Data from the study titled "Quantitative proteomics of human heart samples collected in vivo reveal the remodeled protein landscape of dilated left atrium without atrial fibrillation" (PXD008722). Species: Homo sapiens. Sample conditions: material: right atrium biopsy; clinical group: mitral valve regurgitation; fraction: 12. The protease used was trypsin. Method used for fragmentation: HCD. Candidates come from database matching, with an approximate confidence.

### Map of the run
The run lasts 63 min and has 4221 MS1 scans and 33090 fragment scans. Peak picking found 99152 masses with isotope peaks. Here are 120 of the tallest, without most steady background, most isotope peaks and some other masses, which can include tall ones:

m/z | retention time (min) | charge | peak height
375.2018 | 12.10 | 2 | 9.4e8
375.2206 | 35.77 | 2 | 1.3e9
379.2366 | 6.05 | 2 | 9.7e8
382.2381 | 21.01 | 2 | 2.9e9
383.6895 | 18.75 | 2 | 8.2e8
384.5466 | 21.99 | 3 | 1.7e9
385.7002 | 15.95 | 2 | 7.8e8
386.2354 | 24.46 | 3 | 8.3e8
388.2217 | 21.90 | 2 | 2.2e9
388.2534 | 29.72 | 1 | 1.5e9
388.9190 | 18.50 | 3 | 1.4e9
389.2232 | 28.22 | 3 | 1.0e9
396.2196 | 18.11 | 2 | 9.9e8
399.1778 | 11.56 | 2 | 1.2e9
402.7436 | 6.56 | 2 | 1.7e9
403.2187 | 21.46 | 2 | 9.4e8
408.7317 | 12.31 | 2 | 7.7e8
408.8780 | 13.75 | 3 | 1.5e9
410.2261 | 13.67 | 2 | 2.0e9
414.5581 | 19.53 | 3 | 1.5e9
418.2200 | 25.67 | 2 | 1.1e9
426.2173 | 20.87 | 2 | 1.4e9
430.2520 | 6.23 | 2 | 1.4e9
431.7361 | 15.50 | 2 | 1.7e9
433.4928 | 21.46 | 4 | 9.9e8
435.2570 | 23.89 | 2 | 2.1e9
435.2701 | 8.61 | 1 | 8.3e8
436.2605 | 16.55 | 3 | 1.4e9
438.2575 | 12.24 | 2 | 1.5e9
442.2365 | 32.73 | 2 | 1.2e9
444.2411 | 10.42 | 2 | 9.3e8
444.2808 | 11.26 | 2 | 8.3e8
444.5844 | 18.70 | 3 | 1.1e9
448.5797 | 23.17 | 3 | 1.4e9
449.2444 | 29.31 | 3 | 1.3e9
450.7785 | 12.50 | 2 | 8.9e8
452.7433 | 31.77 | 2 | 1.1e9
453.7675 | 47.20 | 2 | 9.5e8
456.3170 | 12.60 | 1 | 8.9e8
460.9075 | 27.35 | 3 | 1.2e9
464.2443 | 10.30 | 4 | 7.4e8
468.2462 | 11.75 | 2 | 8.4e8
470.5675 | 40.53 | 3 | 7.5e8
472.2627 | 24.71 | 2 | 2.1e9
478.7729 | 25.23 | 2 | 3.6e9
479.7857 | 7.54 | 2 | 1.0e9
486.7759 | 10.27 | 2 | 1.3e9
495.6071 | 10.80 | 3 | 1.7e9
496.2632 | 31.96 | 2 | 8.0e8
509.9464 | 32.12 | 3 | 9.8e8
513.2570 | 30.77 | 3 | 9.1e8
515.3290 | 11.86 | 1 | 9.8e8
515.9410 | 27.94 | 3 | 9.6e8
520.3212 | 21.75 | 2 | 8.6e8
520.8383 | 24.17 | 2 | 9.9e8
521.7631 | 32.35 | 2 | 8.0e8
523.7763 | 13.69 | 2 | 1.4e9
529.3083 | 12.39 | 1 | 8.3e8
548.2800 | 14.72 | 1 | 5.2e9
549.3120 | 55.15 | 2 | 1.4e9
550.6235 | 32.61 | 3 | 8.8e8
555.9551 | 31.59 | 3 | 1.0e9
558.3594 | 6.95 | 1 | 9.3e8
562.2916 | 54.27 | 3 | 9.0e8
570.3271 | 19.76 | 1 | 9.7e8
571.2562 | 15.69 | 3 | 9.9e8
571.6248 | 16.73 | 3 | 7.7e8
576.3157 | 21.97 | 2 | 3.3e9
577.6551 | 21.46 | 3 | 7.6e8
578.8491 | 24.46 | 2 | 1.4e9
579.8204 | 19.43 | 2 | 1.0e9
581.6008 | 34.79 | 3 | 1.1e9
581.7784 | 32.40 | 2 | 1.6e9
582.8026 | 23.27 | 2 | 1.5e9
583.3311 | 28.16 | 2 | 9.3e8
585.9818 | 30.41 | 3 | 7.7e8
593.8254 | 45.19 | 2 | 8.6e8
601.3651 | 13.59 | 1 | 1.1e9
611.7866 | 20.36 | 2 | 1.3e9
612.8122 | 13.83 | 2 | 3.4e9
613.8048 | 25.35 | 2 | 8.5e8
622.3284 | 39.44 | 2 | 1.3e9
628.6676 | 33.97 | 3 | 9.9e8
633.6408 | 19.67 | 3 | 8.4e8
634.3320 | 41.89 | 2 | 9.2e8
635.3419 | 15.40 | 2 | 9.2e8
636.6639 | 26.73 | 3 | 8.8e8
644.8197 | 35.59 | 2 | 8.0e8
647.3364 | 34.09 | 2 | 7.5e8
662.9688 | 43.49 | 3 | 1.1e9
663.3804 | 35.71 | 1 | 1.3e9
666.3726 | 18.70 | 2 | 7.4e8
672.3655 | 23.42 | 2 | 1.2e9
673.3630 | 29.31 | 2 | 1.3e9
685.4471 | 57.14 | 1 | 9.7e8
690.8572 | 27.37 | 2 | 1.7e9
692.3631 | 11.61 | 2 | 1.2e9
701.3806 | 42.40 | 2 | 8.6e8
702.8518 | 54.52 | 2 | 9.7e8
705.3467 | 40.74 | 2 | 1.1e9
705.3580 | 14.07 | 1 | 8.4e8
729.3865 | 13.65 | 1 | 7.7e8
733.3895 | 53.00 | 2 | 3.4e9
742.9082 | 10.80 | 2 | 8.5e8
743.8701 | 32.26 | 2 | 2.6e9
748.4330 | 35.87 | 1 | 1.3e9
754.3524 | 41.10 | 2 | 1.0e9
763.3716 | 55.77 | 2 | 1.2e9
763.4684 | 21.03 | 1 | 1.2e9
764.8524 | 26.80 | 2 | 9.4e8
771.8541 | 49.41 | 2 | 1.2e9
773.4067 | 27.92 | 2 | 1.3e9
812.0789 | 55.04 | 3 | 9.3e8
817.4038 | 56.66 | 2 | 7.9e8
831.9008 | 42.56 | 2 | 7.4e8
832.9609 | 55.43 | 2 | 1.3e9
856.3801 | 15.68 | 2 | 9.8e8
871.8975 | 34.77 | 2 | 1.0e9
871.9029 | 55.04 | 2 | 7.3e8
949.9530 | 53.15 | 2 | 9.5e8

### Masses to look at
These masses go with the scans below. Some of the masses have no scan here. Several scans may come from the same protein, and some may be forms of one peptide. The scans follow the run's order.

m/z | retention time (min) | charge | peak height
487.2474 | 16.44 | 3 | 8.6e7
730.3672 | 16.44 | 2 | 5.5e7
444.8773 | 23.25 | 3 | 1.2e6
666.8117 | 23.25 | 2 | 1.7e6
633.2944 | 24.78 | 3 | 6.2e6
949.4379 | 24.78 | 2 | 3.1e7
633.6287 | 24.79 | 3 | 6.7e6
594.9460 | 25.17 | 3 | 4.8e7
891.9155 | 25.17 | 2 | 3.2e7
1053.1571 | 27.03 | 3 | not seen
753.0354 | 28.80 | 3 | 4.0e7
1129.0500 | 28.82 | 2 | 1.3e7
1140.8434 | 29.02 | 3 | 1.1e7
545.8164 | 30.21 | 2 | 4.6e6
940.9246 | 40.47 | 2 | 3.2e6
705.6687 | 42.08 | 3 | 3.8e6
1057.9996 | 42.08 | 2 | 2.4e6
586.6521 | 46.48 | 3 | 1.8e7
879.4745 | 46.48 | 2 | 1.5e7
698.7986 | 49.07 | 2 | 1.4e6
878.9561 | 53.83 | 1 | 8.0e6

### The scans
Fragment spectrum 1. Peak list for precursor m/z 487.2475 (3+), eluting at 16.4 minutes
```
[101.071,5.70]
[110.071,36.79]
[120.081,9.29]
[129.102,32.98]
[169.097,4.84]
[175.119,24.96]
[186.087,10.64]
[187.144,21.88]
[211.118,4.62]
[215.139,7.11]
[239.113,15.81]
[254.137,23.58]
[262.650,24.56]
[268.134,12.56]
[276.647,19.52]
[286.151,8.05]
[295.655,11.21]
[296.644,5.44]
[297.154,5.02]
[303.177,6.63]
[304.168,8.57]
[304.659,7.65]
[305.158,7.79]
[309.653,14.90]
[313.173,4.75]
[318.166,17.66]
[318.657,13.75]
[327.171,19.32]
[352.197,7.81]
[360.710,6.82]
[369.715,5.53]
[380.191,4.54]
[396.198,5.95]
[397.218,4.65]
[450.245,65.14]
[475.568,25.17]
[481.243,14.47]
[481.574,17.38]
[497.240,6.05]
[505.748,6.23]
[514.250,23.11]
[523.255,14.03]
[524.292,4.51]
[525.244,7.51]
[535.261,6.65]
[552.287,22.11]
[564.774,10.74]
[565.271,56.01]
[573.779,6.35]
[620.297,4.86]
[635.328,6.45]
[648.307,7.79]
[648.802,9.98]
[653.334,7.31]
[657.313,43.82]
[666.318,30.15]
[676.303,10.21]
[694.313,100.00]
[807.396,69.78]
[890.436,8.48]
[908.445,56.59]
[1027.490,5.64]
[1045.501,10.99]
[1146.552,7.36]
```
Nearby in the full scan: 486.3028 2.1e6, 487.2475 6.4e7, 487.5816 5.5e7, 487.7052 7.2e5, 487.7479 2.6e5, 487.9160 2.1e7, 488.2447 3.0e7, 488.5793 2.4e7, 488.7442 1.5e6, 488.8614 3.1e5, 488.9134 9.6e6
Putative peptide: KGQTHTLEDFQR 0.99
From: 3-hydroxyacyl-CoA dehydrogenase type-2 (HSD17B10, Q99714)
Interpreted peaks: 175.119 (y1+), 303.177 (y2+), 450.245 (y3+), 565.271 (y4+), 694.313 (y5+), 807.396 (y6+), 908.445 (y7+), 1045.501 (y8+), 523.255 (y8++), 1146.552 (y9+), 573.779 (y9++), 666.318 (y11++), 552.287 (b5+), 276.647 (b5++), 653.334 (b6+), 327.171 (b6++), 505.748 (b9++), 286.151 (y2-NH3+), 676.303 (y5-H2O+), 890.436 (y7-H2O+), 1027.490 (y8-H2O+), 514.250 (y8-H2O++), 564.774 (y9-H2O++), 657.313 (y11-H2O++), 169.097 (b2-NH3+), 297.154 (b3-NH3+), 397.218 (b4-H2O+), 535.261 (b5-NH3+), 268.134 (b5-NH3++), 635.328 (b6-H2O+), 318.166 (b6-H2O++), 318.657 (b6-NH3++), 524.292 (a5+), 481.243 (p-H2O+++), 481.574 (p-NH3+++), 186.087 (internal GQ), 187.144 (internal TL-CO), 211.118 (internal TH-CO), 215.139 (internal TL), 239.113 (internal TH), 352.197 (internal HTL), 101.071 (imm. Q), 110.071 (imm. H), 120.081 (imm. F)

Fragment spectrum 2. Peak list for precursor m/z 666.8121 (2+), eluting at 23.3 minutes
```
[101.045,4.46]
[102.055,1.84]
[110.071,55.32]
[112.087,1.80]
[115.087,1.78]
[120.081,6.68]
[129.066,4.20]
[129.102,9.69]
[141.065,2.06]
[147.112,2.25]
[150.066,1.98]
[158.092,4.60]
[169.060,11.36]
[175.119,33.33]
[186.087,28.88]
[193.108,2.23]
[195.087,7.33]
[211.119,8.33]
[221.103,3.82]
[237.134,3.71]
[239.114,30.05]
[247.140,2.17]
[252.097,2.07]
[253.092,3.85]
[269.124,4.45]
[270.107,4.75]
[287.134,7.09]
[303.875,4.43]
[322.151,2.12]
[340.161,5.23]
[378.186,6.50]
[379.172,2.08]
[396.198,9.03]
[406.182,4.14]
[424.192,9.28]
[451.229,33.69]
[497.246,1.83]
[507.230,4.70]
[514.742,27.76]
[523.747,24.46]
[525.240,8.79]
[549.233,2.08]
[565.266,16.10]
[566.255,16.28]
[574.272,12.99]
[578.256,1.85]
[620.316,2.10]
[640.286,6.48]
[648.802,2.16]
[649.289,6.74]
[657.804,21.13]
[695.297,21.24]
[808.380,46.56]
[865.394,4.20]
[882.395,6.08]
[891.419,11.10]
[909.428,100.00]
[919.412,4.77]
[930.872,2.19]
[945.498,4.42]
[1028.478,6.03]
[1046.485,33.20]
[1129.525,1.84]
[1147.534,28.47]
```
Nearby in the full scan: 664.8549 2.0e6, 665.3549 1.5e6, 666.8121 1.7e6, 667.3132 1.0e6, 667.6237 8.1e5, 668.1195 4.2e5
Putative peptide: GQTHTLEDFQ(+0.98)R 0.98
From: 3-hydroxyacyl-CoA dehydrogenase type-2 (HSD17B10, Q99714)
Interpreted peaks: 175.119 (y1+), 451.229 (y3+), 566.255 (y4+), 695.297 (y5+), 808.380 (y6+), 909.428 (y7+), 1046.485 (y8+), 523.747 (y8++), 1147.534 (y9+), 574.272 (y9++), 186.087 (b2+), 287.134 (b3+), 424.192 (b4+), 525.240 (b5+), 882.395 (b8+), 549.233 (y4-NH3+), 891.419 (y7-H2O+), 1028.478 (y8-H2O+), 514.742 (y8-H2O++), 1129.525 (y9-H2O+), 565.266 (y9-H2O++), 169.060 (b2-NH3+), 269.124 (b3-H2O+), 270.107 (b3-NH3+), 406.182 (b4-H2O+), 507.230 (b5-H2O+), 620.316 (b6-H2O+), 158.092 (a2+), 396.198 (a4+), 497.246 (a5+), 657.804 (p-H2O++), 211.119 (internal TH-CO), 221.103 (internal TH-H2O), 239.114 (internal TH), 322.151 (internal THT-H2O), 340.161 (internal THT), 102.055 (imm. E), 110.071 (imm. H), 112.087 (imm. R-NH3), 120.081 (imm. F)

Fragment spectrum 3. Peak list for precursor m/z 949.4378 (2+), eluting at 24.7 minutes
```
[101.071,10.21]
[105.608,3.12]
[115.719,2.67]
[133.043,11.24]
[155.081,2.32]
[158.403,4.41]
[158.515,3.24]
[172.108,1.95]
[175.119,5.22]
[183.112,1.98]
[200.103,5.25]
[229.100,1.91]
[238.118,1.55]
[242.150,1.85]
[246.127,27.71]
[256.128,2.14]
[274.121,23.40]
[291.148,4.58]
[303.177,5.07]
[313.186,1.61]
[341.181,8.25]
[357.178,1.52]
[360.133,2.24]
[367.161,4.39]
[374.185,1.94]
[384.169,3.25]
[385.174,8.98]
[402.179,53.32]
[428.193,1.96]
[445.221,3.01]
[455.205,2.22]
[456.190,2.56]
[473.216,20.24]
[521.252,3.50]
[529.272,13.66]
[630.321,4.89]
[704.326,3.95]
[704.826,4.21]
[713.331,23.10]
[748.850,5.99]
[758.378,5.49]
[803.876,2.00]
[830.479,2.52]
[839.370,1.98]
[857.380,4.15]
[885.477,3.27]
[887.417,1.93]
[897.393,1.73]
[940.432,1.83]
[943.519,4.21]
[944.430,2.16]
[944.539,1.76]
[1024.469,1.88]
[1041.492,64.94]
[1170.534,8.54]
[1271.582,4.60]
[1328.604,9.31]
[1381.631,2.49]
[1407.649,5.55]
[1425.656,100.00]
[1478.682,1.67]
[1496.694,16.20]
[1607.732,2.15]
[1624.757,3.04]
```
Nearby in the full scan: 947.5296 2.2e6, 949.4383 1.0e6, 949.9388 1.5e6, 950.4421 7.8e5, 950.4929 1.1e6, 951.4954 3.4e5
Putative peptide: C(+57.02)LQAPGTEPGEQTPEGAR 0.99
From: Myosin light chain kinase 3 (MYLK3, Q32MK0)
Interpreted peaks: 175.119 (y1+), 303.177 (y3+), 529.272 (y5+), 630.321 (y6+), 758.378 (y7+), 887.417 (y8+), 1041.492 (y10+), 521.252 (y10++), 1170.534 (y11+), 1271.582 (y12+), 1328.604 (y13+), 1425.656 (y14+), 713.331 (y14++), 1496.694 (y15+), 748.850 (y15++), 1624.757 (y16+), 274.121 (b2+), 402.179 (b3+), 473.216 (b4+), 857.380 (b8+), 1024.469 (y10-NH3+), 1407.649 (y14-H2O+), 704.326 (y14-H2O++), 704.826 (y14-NH3++), 1478.682 (y15-H2O+), 1607.732 (y16-NH3+), 803.876 (y16-H2O++), 384.169 (b3-H2O+), 455.205 (b4-H2O+), 456.190 (b4-NH3+), 839.370 (b8-H2O+), 133.043 (a1+), 246.127 (a2+), 374.185 (a3+), 445.221 (a4+), 940.432 (p-H2O++), 155.081 (internal PG), 172.108 (internal QA-CO), 200.103 (internal QA), 238.118 (internal PGT-H2O), 242.150 (internal LQ), 256.128 (internal PGT), 313.186 (internal LQA), 385.174 (internal PGTE), 101.071 (imm. Q)

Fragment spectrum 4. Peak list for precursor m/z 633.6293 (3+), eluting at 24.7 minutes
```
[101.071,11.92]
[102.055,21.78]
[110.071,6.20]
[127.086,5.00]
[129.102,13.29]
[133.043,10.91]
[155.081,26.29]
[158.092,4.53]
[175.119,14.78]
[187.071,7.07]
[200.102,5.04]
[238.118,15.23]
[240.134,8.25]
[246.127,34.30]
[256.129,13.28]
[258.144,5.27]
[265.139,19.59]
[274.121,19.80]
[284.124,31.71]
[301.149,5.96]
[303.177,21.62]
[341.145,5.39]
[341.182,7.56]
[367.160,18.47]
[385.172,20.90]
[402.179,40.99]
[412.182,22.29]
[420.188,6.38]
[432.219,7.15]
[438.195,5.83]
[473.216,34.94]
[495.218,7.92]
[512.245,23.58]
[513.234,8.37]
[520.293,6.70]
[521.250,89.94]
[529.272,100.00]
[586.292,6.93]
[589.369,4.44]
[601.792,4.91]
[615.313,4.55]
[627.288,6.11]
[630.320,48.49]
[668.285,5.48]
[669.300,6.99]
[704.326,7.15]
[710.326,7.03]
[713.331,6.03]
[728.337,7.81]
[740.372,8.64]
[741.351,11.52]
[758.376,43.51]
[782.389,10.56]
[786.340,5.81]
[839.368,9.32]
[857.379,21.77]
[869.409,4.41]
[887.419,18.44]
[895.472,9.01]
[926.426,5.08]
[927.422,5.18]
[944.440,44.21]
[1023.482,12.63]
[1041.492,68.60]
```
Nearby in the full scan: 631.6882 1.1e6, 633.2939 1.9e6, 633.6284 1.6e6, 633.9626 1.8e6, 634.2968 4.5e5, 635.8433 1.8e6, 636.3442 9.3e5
Putative peptide: C(+57.02)LQAPGTEPGEQTPEGAR at M+1 0.99
From: Myosin light chain kinase 3 (MYLK3, Q32MK0)
Interpreted peaks: 175.119 (y1+), 303.177 (y3+), 432.219 (y4+), 529.272 (y5+), 265.139 (y5++), 630.320 (y6+), 758.376 (y7+), 887.419 (y8+), 944.440 (y9+), 1041.492 (y10+), 521.250 (y10++), 713.331 (y14++), 274.121 (b2+), 402.179 (b3+), 473.216 (b4+), 627.288 (b6+), 728.337 (b7+), 857.379 (b8+), 158.092 (y1-NH3+), 512.245 (y5-NH3+), 740.372 (y7-H2O+), 741.351 (y7-NH3+), 926.426 (y9-H2O+), 927.422 (y9-NH3+), 1023.482 (y10-H2O+), 704.326 (y14-H2O++), 710.326 (b7-H2O+), 839.368 (b8-H2O+), 133.043 (a1+), 246.127 (a2+), 127.086 (internal PG-CO), 155.081 (internal PG), 187.071 (internal GE), 200.102 (internal QA), 238.118 (internal PGT-H2O), 256.129 (internal PGT), 284.124 (internal EPG), 385.172 (internal PGTE), 412.182 (internal PGEQ), 101.071 (imm. Q), 102.055 (imm. E)

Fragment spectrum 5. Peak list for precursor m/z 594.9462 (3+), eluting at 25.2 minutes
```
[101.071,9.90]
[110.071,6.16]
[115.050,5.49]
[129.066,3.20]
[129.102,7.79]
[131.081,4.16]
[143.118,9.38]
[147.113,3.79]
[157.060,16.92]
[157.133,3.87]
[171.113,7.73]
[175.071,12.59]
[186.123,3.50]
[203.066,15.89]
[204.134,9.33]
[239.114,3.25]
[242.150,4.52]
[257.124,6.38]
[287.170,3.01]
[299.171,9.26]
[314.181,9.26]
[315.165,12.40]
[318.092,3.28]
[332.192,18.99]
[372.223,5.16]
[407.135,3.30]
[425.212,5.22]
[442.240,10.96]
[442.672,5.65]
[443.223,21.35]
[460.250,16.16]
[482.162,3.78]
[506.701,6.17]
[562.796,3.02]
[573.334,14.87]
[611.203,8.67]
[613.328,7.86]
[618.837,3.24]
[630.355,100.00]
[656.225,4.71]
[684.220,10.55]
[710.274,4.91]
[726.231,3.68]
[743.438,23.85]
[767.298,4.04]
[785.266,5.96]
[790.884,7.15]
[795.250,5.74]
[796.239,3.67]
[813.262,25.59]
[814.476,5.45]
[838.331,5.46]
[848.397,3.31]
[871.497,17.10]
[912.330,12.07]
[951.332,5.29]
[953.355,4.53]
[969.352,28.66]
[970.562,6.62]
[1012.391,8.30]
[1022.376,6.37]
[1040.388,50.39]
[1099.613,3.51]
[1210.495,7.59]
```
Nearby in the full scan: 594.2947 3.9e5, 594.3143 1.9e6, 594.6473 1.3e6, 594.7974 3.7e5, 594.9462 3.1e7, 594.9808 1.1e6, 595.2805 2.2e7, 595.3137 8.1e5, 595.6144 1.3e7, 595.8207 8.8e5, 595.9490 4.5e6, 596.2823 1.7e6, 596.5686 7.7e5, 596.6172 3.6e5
Putative peptide: SDDNDHEVGALGLQQGK 0.99
From: Myosin light chain kinase 3 (MYLK3, Q32MK0)
Interpreted peaks: 147.113 (y1+), 204.134 (y2+), 332.192 (y3+), 460.250 (y4+), 573.334 (y5+), 287.170 (y5++), 630.355 (y6+), 743.438 (y7+), 372.223 (y7++), 814.476 (y8+), 871.497 (y9+), 970.562 (y10+), 1099.613 (y11+), 618.837 (y12++), 790.884 (y15++), 848.397 (y16++), 203.066 (b2+), 318.092 (b3+), 684.220 (b6+), 813.262 (b7+), 407.135 (b7++), 912.330 (b8+), 969.352 (b9+), 1040.388 (b10+), 1210.495 (b12+), 129.102 (y1-H2O+), 186.123 (y2-H2O+), 314.181 (y3-H2O+), 315.165 (y3-NH3+), 442.240 (y4-H2O+), 443.223 (y4-NH3+), 613.328 (y6-NH3+), 795.250 (b7-H2O+), 796.239 (b7-NH3+), 951.332 (b9-H2O+), 1022.376 (b10-H2O+), 175.071 (a2+), 656.225 (a6+), 785.266 (a7+), 1012.391 (a10+), 129.066 (internal GA), 143.118 (internal LG-CO), 171.113 (internal LG), 242.150 (internal LQ), 257.124 (internal QQ), 299.171 (internal GLQ), 482.162 (internal DNDH), 101.071 (imm. Q), 110.071 (imm. H)

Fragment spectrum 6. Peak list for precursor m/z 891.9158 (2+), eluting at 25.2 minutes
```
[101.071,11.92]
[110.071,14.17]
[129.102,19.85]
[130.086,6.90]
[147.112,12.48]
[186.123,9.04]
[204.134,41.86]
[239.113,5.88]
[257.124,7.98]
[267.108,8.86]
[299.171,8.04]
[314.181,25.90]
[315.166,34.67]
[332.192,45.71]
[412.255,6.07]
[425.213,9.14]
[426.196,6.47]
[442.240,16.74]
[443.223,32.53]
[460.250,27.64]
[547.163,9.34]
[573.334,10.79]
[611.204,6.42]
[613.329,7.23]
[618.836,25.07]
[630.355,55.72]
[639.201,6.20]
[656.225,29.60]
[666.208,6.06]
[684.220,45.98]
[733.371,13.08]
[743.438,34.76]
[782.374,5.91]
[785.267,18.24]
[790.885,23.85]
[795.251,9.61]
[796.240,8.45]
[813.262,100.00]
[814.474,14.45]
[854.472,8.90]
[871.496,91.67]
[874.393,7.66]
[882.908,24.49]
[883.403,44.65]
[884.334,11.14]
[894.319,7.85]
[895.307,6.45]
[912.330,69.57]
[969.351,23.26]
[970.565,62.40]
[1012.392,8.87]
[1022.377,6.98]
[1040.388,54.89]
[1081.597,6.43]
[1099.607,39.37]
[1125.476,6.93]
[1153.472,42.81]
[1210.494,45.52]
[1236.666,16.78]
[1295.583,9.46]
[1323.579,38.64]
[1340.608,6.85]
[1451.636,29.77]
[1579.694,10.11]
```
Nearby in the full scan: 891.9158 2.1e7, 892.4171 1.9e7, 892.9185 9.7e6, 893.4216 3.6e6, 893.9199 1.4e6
The same neutral mass as scan 5, in a different charge state and at about the same time. The peaks in common include scan 5's y6+, y7+, y8+, y9+, y10+, y11+, y12++ and y15++.
Putative peptide: SDDNDHEVGALGLQQGK 0.99
From: Myosin light chain kinase 3 (MYLK3, Q32MK0)
Interpreted peaks: 147.112 (y1+), 204.134 (y2+), 332.192 (y3+), 460.250 (y4+), 573.334 (y5+), 630.355 (y6+), 743.438 (y7+), 814.474 (y8+), 871.496 (y9+), 970.565 (y10+), 1099.607 (y11+), 1236.666 (y12+), 618.836 (y12++), 733.371 (y14++), 790.885 (y15++), 547.163 (b5+), 684.220 (b6+), 813.262 (b7+), 912.330 (b8+), 969.351 (b9+), 1040.388 (b10+), 1153.472 (b11+), 1210.494 (b12+), 1323.579 (b13+), 1451.636 (b14+), 1579.694 (b15+), 129.102 (y1-H2O+), 130.086 (y1-NH3+), 186.123 (y2-H2O+), 314.181 (y3-H2O+), 315.166 (y3-NH3+), 442.240 (y4-H2O+), 443.223 (y4-NH3+), 613.329 (y6-NH3+), 854.472 (y9-NH3+), 1081.597 (y11-H2O+), 782.374 (y15-NH3++), 666.208 (b6-H2O+), 795.251 (b7-H2O+), 796.240 (b7-NH3+), 894.319 (b8-H2O+), 895.307 (b8-NH3+), 1022.377 (b10-H2O+), 656.225 (a6+), 785.267 (a7+), 884.334 (a8+), 1012.392 (a10+), 1125.476 (a11+), 1295.583 (a13+), 882.908 (p-H2O++), 883.403 (p-NH3++), 239.113 (internal HE-CO), 257.124 (internal QQ), 267.108 (internal HE), 299.171 (internal GLQ), 412.255 (internal LGLQ), 101.071 (imm. Q), 110.071 (imm. H)

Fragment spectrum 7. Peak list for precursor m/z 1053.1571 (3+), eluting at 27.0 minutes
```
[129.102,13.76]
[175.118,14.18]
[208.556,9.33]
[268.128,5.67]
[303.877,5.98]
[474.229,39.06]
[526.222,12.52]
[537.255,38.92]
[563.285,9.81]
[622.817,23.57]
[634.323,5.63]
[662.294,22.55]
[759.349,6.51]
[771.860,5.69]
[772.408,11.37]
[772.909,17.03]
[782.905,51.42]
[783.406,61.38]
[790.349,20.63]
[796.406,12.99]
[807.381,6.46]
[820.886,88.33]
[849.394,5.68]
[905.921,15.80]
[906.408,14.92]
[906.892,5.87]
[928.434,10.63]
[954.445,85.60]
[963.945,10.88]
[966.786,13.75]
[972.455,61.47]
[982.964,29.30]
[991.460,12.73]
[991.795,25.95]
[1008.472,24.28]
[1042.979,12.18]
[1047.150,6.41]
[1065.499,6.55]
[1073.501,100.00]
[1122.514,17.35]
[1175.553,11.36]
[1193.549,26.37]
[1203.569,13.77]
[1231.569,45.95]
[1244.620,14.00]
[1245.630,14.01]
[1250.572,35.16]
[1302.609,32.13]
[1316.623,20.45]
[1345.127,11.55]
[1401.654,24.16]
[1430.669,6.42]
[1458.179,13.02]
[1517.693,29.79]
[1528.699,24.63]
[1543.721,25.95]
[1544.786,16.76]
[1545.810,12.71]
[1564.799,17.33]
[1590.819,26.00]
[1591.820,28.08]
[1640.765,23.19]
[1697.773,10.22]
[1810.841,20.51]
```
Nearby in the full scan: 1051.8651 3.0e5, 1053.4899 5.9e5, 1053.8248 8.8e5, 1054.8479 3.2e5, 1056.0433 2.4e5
Putative peptide: GGAGP(+15.99)P(+15.99)GPEGGKGAAGPP(+15.99)GPP(+15.99)GAAGTP(+15.99)GLQGMP(+15.99)GER 0.70
From: Collagen alpha-1(III) chain (COL3A1, P02461), if the peptide is right
Interpreted peaks: 175.118 (y1+), 474.229 (y4+), 662.294 (y6+), 790.349 (y7+), 1073.501 (y10+), 537.255 (y10++), 1231.569 (y12+), 1302.609 (y13+), 1430.669 (y15+), 1543.721 (y16+), 1640.765 (y17+), 820.886 (y17++), 1697.773 (y18+), 849.394 (y18++), 1810.841 (y19+), 905.921 (y19++), 954.445 (y20++), 982.964 (y21++), 1203.569 (y27++), 1316.623 (y29++), 1345.127 (y30++), 1401.654 (y31++), 1458.179 (y32++), 991.460 (y33+++), 526.222 (b7+), 1122.514 (b14+), 1193.549 (b15+), 1250.572 (b16+), 1517.693 (b19+), 759.349 (b19++), 928.434 (b23++), 963.945 (b24++), 1042.979 (b26++), 1047.150 (p-H2O+++), 268.128 (internal P(+15.99)GP), 991.795 (y33+++ isotope)

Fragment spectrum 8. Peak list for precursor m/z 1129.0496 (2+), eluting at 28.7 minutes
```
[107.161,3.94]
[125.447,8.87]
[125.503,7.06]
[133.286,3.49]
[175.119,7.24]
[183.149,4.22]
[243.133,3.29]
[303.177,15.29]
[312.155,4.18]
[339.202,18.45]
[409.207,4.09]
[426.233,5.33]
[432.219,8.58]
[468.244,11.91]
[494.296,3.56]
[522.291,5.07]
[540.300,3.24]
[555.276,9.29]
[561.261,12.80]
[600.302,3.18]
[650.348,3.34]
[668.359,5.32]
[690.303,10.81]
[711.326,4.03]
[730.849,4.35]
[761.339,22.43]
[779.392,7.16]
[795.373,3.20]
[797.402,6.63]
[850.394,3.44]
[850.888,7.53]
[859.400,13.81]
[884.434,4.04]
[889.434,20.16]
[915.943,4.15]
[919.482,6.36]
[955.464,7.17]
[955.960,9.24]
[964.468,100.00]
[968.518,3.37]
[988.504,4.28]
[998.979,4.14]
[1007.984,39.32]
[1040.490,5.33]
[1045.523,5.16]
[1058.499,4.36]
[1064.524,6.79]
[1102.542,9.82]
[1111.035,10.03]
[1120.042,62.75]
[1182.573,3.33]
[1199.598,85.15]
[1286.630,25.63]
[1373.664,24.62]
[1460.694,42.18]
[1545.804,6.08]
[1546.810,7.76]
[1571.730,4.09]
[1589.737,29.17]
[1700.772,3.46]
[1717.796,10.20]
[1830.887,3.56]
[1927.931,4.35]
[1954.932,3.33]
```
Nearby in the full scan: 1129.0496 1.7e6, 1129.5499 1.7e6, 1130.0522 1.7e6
Putative peptide: ELSPLQESSSPGGVKAEEEQR 0.99
From: Myosin light chain kinase 3 (MYLK3, Q32MK0)
Interpreted peaks: 175.119 (y1+), 303.177 (y2+), 432.219 (y3+), 561.261 (y4+), 690.303 (y5+), 761.339 (y6+), 889.434 (y7+), 988.504 (y8+), 1045.523 (y9+), 1102.542 (y10+), 1199.598 (y11+), 600.302 (y11++), 1286.630 (y12+), 1373.664 (y13+), 1460.694 (y14+), 730.849 (y14++), 1589.737 (y15+), 795.373 (y15++), 1717.796 (y16+), 859.400 (y16++), 1830.887 (y17+), 915.943 (y17++), 1927.931 (y18+), 964.468 (y18++), 1007.984 (y19++), 1064.524 (y20++), 243.133 (b2+), 540.300 (b5+), 668.359 (b6+), 797.402 (b7+), 884.434 (b8+), 1058.499 (b10+), 1954.932 (b19+), 1182.573 (y11-NH3+), 1571.730 (y15-H2O+), 1700.772 (y16-NH3+), 850.394 (y16-H2O++), 850.888 (y16-NH3++), 955.464 (y18-H2O++), 955.960 (y18-NH3++), 998.979 (y19-H2O++), 312.155 (b3-H2O+), 409.207 (b4-H2O+), 522.291 (b5-H2O+), 650.348 (b6-H2O+), 779.392 (b7-H2O+), 1040.490 (b10-H2O+), 1120.042 (p-H2O++), 339.202 (internal PLQ), 426.233 (internal SPLQ), 468.244 (internal PLQE), 555.276 (internal PLQES)

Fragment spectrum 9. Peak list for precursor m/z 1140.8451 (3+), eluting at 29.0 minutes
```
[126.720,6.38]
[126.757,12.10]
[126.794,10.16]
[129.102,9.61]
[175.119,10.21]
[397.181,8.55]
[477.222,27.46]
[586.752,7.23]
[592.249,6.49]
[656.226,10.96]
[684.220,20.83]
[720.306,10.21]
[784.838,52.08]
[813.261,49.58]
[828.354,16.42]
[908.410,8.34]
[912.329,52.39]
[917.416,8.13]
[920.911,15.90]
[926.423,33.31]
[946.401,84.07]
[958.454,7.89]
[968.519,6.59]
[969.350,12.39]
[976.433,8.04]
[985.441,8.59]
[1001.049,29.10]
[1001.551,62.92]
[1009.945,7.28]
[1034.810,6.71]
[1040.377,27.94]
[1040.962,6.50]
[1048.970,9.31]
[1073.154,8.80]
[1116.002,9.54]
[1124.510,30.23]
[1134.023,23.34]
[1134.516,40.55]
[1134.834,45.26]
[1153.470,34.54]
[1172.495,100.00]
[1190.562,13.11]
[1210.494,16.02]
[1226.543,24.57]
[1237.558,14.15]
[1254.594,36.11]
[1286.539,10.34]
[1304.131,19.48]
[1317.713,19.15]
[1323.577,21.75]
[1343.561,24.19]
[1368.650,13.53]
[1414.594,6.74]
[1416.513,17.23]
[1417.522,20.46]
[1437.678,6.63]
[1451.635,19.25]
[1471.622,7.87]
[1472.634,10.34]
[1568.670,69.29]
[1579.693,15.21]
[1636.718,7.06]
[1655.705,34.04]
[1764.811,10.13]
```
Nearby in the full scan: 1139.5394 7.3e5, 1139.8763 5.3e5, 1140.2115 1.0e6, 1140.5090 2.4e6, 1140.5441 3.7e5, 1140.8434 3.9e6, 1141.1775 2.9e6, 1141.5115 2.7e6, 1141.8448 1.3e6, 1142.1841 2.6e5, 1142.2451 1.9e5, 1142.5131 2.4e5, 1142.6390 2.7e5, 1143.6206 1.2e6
Putative peptide: SDDNDHEVGALGLQQGKSPGAGNPEPEQDC(+57.02)AAR at M+1 0.99
From: Myosin light chain kinase 3 (MYLK3, Q32MK0)
Interpreted peaks: 175.119 (y1+), 477.222 (y4+), 592.249 (y5+), 720.306 (y6+), 946.401 (y8+), 1172.495 (y10+), 586.752 (y10++), 1286.539 (y11+), 1343.561 (y12+), 1414.594 (y13+), 1471.622 (y14+), 1568.670 (y15+), 784.838 (y15++), 1655.705 (y16+), 828.354 (y16++), 920.911 (y18++), 1048.970 (y20++), 1134.023 (y22++), 1190.562 (y23++), 1254.594 (y25++), 1304.131 (y26++), 1368.650 (y27++), 1034.810 (y30+++), 1073.154 (y31+++), 684.220 (b6+), 813.261 (b7+), 912.329 (b8+), 969.350 (b9+), 1153.470 (b11+), 1210.494 (b12+), 1323.577 (b13+), 1451.635 (b14+), 1579.693 (b15+), 1636.718 (b16+), 1764.811 (b17+), 926.423 (b18++), 1124.510 (b23++), 1237.558 (b25++), 976.433 (y19-NH3++), 917.416 (b18-H2O++), 1116.002 (b23-NH3++), 656.226 (a6+), 1134.834 (p-NH3+++), 397.181 (internal PGAGN), 1134.516 (y22++ isotope), 1472.634 (y14+ isotope)

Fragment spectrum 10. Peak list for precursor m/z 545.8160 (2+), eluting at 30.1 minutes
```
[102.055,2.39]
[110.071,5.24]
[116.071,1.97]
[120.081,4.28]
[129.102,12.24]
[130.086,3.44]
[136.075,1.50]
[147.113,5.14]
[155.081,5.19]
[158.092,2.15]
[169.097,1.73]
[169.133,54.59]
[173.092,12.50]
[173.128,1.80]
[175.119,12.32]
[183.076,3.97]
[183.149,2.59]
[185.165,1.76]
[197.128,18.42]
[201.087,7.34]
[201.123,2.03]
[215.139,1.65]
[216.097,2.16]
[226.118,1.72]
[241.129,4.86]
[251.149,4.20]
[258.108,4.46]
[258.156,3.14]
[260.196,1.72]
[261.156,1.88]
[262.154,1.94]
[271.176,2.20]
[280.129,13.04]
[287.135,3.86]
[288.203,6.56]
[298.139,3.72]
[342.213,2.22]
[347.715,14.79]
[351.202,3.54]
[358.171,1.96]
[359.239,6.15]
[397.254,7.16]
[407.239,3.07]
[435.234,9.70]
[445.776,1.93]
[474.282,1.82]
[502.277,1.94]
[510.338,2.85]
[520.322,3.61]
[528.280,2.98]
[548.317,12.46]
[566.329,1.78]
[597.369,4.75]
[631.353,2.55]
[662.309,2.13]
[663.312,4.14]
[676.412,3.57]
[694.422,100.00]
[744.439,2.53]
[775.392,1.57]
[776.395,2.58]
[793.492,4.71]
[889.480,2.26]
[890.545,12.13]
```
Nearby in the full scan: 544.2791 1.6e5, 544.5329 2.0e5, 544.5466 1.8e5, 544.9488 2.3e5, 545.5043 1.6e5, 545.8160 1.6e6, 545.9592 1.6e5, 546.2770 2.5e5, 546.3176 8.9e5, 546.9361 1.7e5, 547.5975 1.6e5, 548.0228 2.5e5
Putative peptide: EAPVPSLHLK 0.99
From: Adipose-secreted signaling protein (ADISSP, Q9GZN8)
Interpreted peaks: 147.113 (y1+), 260.196 (y2+), 397.254 (y3+), 510.338 (y4+), 597.369 (y5+), 694.422 (y6+), 347.715 (y6++), 793.492 (y7+), 890.545 (y8+), 445.776 (y8++), 201.087 (b2+), 298.139 (b3+), 129.102 (y1-H2O+), 130.086 (y1-NH3+), 676.412 (y6-H2O+), 183.076 (b2-H2O+), 280.129 (b3-H2O+), 102.055 (a1+), 173.092 (a2+), 169.097 (internal AP), 169.133 (internal PV-CO), 173.128 (internal SL-CO), 197.128 (internal PV), 201.123 (internal SL), 251.149 (internal LH), 435.234 (internal PSLH), 548.317 (internal PSLHL), 631.353 (internal PVPSLH), 110.071 (imm. H)

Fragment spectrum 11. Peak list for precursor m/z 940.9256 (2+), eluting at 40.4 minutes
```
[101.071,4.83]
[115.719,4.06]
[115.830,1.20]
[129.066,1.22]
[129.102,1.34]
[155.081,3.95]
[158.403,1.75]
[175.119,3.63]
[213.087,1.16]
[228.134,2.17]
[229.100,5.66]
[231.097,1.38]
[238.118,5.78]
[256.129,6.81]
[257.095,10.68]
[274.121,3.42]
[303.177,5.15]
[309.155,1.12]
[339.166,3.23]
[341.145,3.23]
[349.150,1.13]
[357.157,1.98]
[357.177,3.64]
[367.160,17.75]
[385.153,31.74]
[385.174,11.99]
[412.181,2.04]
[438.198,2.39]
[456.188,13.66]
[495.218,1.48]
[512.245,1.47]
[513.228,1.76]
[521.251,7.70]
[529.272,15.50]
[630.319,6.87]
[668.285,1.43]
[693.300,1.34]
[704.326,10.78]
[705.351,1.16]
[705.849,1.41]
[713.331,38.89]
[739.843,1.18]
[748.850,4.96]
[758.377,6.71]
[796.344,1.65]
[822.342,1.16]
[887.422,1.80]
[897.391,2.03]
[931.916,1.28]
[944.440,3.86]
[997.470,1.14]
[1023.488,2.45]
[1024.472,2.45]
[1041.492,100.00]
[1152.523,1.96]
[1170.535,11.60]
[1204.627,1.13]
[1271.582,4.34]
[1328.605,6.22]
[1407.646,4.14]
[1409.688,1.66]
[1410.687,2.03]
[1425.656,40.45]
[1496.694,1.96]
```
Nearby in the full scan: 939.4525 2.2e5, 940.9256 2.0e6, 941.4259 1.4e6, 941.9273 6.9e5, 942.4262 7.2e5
Compared with scan 3, this peptide measures about 17.02 Da lighter. Recurring here: scan 3's y10++, y11+, y12+, y13+, y14+, y14++, y15+ and y15++. Moved by the same mass: that scan's b2+ to 257.095, b3+ to 385.153, b4+ to 456.188.
Putative peptide: C(+39.99)LQAPGTEPGEQTPEGAR 0.75
From: Myosin light chain kinase 3 (MYLK3, Q32MK0), if the peptide is right
Interpreted peaks: 175.119 (y1+), 303.177 (y3+), 529.272 (y5+), 630.319 (y6+), 758.377 (y7+), 887.422 (y8+), 944.440 (y9+), 1041.492 (y10+), 521.251 (y10++), 1170.535 (y11+), 1271.582 (y12+), 1328.605 (y13+), 1425.656 (y14+), 713.331 (y14++), 1496.694 (y15+), 748.850 (y15++), 257.095 (b2+), 385.153 (b3+), 456.188 (b4+), 512.245 (y5-NH3+), 1023.488 (y10-H2O+), 1024.472 (y10-NH3+), 1152.523 (y11-H2O+), 1407.646 (y14-H2O+), 704.326 (y14-H2O++), 739.843 (y15-H2O++), 693.300 (b7-H2O+), 822.342 (b8-H2O+), 229.100 (a2+), 357.157 (a3+), 931.916 (p-H2O++), 129.066 (internal GA), 155.081 (internal PG), 213.087 (internal TE-H2O), 231.097 (internal TE), 238.118 (internal PGT-H2O), 256.129 (internal PGT), 385.174 (internal PGTE), 412.181 (internal PGEQ), 513.228 (internal PGEQT), 101.071 (imm. Q)

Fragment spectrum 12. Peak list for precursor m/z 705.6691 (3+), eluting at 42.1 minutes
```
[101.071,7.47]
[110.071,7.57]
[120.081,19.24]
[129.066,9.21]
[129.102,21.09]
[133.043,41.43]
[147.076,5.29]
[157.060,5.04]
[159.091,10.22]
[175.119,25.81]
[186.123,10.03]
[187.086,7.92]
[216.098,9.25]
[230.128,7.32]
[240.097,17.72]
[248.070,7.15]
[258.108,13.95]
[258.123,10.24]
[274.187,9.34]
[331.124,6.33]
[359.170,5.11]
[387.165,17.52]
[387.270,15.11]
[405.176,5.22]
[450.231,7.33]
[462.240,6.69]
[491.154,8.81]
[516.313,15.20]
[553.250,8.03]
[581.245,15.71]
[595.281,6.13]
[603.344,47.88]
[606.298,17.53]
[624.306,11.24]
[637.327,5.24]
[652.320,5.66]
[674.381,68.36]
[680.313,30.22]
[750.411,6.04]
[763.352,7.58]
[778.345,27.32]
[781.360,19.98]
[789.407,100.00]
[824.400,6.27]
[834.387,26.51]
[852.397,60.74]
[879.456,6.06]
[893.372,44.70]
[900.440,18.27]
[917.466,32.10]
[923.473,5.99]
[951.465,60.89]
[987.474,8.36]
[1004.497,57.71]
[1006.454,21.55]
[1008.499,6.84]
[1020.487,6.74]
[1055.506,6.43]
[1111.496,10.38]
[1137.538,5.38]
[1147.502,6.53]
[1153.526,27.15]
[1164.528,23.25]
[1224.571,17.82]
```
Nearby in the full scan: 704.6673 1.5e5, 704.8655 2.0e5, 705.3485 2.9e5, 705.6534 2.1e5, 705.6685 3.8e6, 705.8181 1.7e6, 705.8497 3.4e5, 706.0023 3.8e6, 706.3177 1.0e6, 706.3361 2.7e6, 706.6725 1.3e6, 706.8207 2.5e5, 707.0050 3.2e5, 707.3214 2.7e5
Putative peptide: AWDAHVTAVC(+57.02)SQDASELVR 0.99
From: NAD(P)H oxidoreductase RTN4IP1, mitochondrial (RTN4IP1, Q8WWV3)
Interpreted peaks: 175.119 (y1+), 274.187 (y2+), 387.270 (y3+), 516.313 (y4+), 603.344 (y5+), 674.381 (y6+), 789.407 (y7+), 917.466 (y8+), 1004.497 (y9+), 1164.528 (y10+), 258.123 (b2+), 581.245 (b5+), 680.313 (b6+), 781.360 (b7+), 852.397 (b8+), 951.465 (b9+), 1111.496 (b10+), 900.440 (y8-NH3+), 450.231 (y8-H2O++), 987.474 (y9-NH3+), 1147.502 (y10-NH3+), 763.352 (b7-H2O+), 834.387 (b8-H2O+), 230.128 (a2+), 553.250 (a5+), 652.320 (a6+), 824.400 (a8+), 923.473 (a9+), 216.098 (internal SQ), 248.070 (internal C(+57.02)S), 331.124 (internal SQD), 491.154 (internal C(+57.02)SQD), 101.071 (imm. Q), 110.071 (imm. H), 133.043 (imm. C(cam)), 159.091 (imm. W)
Further peaks fit a co-eluting peptide: GKSEEELSDLFR, 2+, precursor 705.35. Ions: 186.123 (b2+), 637.327 (y5+), 750.411 (y6+), 879.456 (y7+), 1008.499 (y8+), 1137.538 (y9+), 1224.571 (y10+)

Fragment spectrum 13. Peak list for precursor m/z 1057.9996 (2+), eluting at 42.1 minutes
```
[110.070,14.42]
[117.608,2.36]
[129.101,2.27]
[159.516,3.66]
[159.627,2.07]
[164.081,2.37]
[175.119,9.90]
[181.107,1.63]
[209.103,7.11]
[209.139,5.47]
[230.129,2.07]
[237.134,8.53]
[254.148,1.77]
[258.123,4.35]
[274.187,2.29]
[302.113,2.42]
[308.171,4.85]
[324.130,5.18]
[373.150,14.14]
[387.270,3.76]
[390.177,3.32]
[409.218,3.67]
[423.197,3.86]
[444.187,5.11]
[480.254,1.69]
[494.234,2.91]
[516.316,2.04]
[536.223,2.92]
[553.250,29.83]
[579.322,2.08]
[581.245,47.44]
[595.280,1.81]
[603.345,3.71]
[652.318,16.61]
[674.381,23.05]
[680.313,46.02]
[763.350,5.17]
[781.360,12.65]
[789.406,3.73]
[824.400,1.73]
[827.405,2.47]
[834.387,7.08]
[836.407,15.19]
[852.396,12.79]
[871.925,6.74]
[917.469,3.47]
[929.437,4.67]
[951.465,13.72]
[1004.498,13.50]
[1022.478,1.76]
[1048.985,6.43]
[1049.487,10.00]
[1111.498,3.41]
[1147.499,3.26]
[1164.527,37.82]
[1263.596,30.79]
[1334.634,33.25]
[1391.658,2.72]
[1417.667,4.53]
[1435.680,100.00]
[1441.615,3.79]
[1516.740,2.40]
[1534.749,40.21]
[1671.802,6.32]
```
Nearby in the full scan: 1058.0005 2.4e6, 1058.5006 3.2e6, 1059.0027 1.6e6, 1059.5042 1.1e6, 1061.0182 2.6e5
Same neutral mass as scan 12, at another charge and at about the same time. Recurring here: scan 12's y3+, y4+, y5+, y6+, y7+, y8+, y9+ and y10+.
Putative peptide: AWDAHVTAVC(+57.02)SQDASELVR 0.99
From: NAD(P)H oxidoreductase RTN4IP1, mitochondrial (RTN4IP1, Q8WWV3)
Interpreted peaks: 175.119 (y1+), 274.187 (y2+), 387.270 (y3+), 516.316 (y4+), 603.345 (y5+), 674.381 (y6+), 789.406 (y7+), 917.469 (y8+), 1004.498 (y9+), 1164.527 (y10+), 1263.596 (y11+), 1334.634 (y12+), 1435.680 (y13+), 1534.749 (y14+), 1671.802 (y15+), 836.407 (y15++), 871.925 (y16++), 929.437 (y17++), 1022.478 (y18++), 258.123 (b2+), 373.150 (b3+), 444.187 (b4+), 581.245 (b5+), 680.313 (b6+), 781.360 (b7+), 852.396 (b8+), 951.465 (b9+), 1111.498 (b10+), 1441.615 (b13+), 494.234 (y9-NH3++), 1147.499 (y10-NH3+), 1417.667 (y13-H2O+), 1516.740 (y14-H2O+), 827.405 (y15-H2O++), 763.350 (b7-H2O+), 834.387 (b8-H2O+), 230.129 (a2+), 553.250 (a5+), 652.318 (a6+), 824.400 (a8+), 1048.985 (p-H2O++), 1049.487 (p-NH3++), 181.107 (internal AH-CO), 209.103 (internal AH), 209.139 (internal HV-CO), 237.134 (internal HV), 302.113 (internal WD), 308.171 (internal AHV), 324.130 (internal DAH), 409.218 (internal AHVT), 423.197 (internal DAHV), 110.070 (imm. H)

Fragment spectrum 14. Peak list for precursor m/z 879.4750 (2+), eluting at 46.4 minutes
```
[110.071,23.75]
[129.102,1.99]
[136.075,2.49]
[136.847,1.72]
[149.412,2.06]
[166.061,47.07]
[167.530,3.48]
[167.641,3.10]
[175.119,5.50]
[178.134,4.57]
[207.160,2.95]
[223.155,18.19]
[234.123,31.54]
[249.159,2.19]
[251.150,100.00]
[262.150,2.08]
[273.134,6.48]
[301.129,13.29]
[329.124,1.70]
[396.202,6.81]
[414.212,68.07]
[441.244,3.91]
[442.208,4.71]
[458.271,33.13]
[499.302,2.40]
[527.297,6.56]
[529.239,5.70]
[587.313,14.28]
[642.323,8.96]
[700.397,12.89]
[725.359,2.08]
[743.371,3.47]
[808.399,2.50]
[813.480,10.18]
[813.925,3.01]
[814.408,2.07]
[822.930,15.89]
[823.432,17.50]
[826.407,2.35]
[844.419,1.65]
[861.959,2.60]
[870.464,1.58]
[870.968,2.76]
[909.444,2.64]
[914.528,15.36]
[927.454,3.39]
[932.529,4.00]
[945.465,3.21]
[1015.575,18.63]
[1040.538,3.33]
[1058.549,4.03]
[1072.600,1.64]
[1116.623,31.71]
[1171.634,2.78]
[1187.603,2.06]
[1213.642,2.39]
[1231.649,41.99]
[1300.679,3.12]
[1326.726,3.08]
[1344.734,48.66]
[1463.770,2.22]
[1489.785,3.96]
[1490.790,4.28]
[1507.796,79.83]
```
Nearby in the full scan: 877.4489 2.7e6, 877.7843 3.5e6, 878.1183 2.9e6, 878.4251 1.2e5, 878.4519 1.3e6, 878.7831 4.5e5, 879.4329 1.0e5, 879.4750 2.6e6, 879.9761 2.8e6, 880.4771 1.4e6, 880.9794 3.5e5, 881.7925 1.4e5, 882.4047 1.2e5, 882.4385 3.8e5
Putative peptide: IHYLDTTTLIEPVSR 0.99
From: Adapter molecule crk (CRK, P46108)
Interpreted peaks: 175.119 (y1+), 262.150 (y2+), 458.271 (y4+), 587.313 (y5+), 700.397 (y6+), 813.480 (y7+), 914.528 (y8+), 1015.575 (y9+), 1116.623 (y10+), 1231.649 (y11+), 1344.734 (y12+), 1507.796 (y13+), 822.930 (y14++), 251.150 (b2+), 414.212 (b3+), 527.297 (b4+), 642.323 (b5+), 743.371 (b6+), 844.419 (b7+), 945.465 (b8+), 1058.549 (b9+), 1171.634 (b10+), 1300.679 (b11+), 441.244 (y4-NH3+), 1213.642 (y11-H2O+), 1326.726 (y12-H2O+), 1489.785 (y13-H2O+), 813.925 (y14-H2O++), 396.202 (b3-H2O+), 725.359 (b6-H2O+), 826.407 (b7-H2O+), 927.454 (b8-H2O+), 1040.538 (b9-H2O+), 223.155 (a2+), 499.302 (a4+), 870.464 (p-H2O++), 870.968 (p-NH3++), 273.134 (internal HY-CO), 301.129 (internal HY), 529.239 (internal HYLD), 110.071 (imm. H), 136.075 (imm. Y), 823.432 (y14++ isotope), 1490.790 (y13-H2O+ isotope)

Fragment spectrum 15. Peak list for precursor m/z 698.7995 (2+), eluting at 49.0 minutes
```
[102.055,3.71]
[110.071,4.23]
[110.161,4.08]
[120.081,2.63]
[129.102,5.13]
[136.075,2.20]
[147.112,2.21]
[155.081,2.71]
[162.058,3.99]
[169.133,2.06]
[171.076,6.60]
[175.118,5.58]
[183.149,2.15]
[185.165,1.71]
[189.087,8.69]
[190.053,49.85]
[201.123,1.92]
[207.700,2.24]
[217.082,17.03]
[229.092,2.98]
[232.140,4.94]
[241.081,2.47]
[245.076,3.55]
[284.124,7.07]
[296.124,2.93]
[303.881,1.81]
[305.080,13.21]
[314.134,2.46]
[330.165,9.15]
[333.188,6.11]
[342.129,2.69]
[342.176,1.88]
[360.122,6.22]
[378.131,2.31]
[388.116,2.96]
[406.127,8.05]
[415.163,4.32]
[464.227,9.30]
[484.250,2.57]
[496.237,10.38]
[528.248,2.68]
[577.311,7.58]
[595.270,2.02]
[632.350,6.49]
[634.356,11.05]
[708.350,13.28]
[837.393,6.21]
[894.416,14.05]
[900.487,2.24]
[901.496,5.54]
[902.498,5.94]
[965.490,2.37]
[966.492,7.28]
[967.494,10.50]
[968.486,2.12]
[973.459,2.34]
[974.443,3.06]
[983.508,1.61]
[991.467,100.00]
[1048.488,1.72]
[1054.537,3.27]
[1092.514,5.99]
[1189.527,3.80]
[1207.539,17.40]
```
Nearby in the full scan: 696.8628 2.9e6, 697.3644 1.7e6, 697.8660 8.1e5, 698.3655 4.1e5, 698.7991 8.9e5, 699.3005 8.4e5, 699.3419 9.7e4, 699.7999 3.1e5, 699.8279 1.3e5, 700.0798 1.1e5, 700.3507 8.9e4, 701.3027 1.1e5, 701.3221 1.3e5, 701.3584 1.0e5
Putative peptide: (+42.01)-M(+15.99)DTPGEMLMTGR 0.99
From: Myosin light chain kinase 3 (MYLK3, Q32MK0)
Interpreted peaks: 175.118 (y1+), 232.140 (y2+), 333.188 (y3+), 464.227 (y4+), 577.311 (y5+), 708.350 (y6+), 837.393 (y7+), 894.416 (y8+), 991.467 (y9+), 496.237 (y9++), 1092.514 (y10+), 1207.539 (y11+), 190.053 (b1+), 305.080 (b2+), 406.127 (b3+), 973.459 (y9-H2O+), 974.443 (y9-NH3+), 1189.527 (y11-H2O+), 595.270 (y11-H2O++), 241.081 (b2-CH4SO+), 342.129 (b3-CH4SO+), 388.116 (b3-H2O+), 162.058 (a1+), 378.131 (a3+), 155.081 (internal PG), 189.087 (internal DT-CO), 217.082 (internal DT), 284.124 (internal PGE), 296.124 (internal DTP-H2O), 314.134 (internal DTP), 415.163 (internal PGEM), 528.248 (internal PGEML), 102.055 (imm. E)

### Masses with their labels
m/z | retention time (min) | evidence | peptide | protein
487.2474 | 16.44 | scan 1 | KGQTHTLEDFQR | HSD17B10
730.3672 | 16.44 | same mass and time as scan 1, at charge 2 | KGQTHTLEDFQR | HSD17B10
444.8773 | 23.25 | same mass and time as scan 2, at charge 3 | GQTHTLEDFQ(+0.98)R | HSD17B10
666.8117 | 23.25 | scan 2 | GQTHTLEDFQ(+0.98)R | HSD17B10
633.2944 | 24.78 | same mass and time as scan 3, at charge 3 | C(+57.02)LQAPGTEPGEQTPEGAR | MYLK3
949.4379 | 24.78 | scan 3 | C(+57.02)LQAPGTEPGEQTPEGAR | MYLK3
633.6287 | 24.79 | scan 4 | C(+57.02)LQAPGTEPGEQTPEGAR at M+1 | MYLK3
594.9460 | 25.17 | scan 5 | SDDNDHEVGALGLQQGK | MYLK3
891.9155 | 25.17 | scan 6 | SDDNDHEVGALGLQQGK | MYLK3
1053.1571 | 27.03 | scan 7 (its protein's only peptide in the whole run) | GGAGP(+15.99)P(+15.99)GPEGGKGAAGPP(+15.99)GPP(+15.99)GAAGTP(+15.99)GLQGMP(+15.99)GER (uncertain) | COL3A1, if the peptide is right (rests on one peptide)
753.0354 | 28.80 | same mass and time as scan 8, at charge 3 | ELSPLQESSSPGGVKAEEEQR | MYLK3
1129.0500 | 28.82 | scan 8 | ELSPLQESSSPGGVKAEEEQR | MYLK3
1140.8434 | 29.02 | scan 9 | SDDNDHEVGALGLQQGKSPGAGNPEPEQDC(+57.02)AAR at M+1 | MYLK3
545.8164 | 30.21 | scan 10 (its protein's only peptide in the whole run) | EAPVPSLHLK | ADISSP (rests on one peptide)
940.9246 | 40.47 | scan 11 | C(+39.99)LQAPGTEPGEQTPEGAR (uncertain) | MYLK3, if the peptide is right
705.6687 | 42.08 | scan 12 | AWDAHVTAVC(+57.02)SQDASELVR | RTN4IP1
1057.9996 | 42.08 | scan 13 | AWDAHVTAVC(+57.02)SQDASELVR | RTN4IP1
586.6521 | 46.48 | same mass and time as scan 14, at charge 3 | IHYLDTTTLIEPVSR | CRK
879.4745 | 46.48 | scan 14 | IHYLDTTTLIEPVSR | CRK
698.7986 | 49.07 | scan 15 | (+42.01)-M(+15.99)DTPGEMLMTGR | MYLK3
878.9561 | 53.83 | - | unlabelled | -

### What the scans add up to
- Scans 1 and 2: 2 peptides of 3-hydroxyacyl-CoA dehydrogenase type-2 (HSD17B10, Q99714). These scans cover residues 105-116 of its 261 residues.
- Scans 3, 4, 5, 6, 8, 9 and 15: 5 peptides of Myosin light chain kinase 3 (MYLK3, Q32MK0). These scans cover residues 342-353, 381-419 and 433-465 of its 819 residues. Scan 11 may belong here too.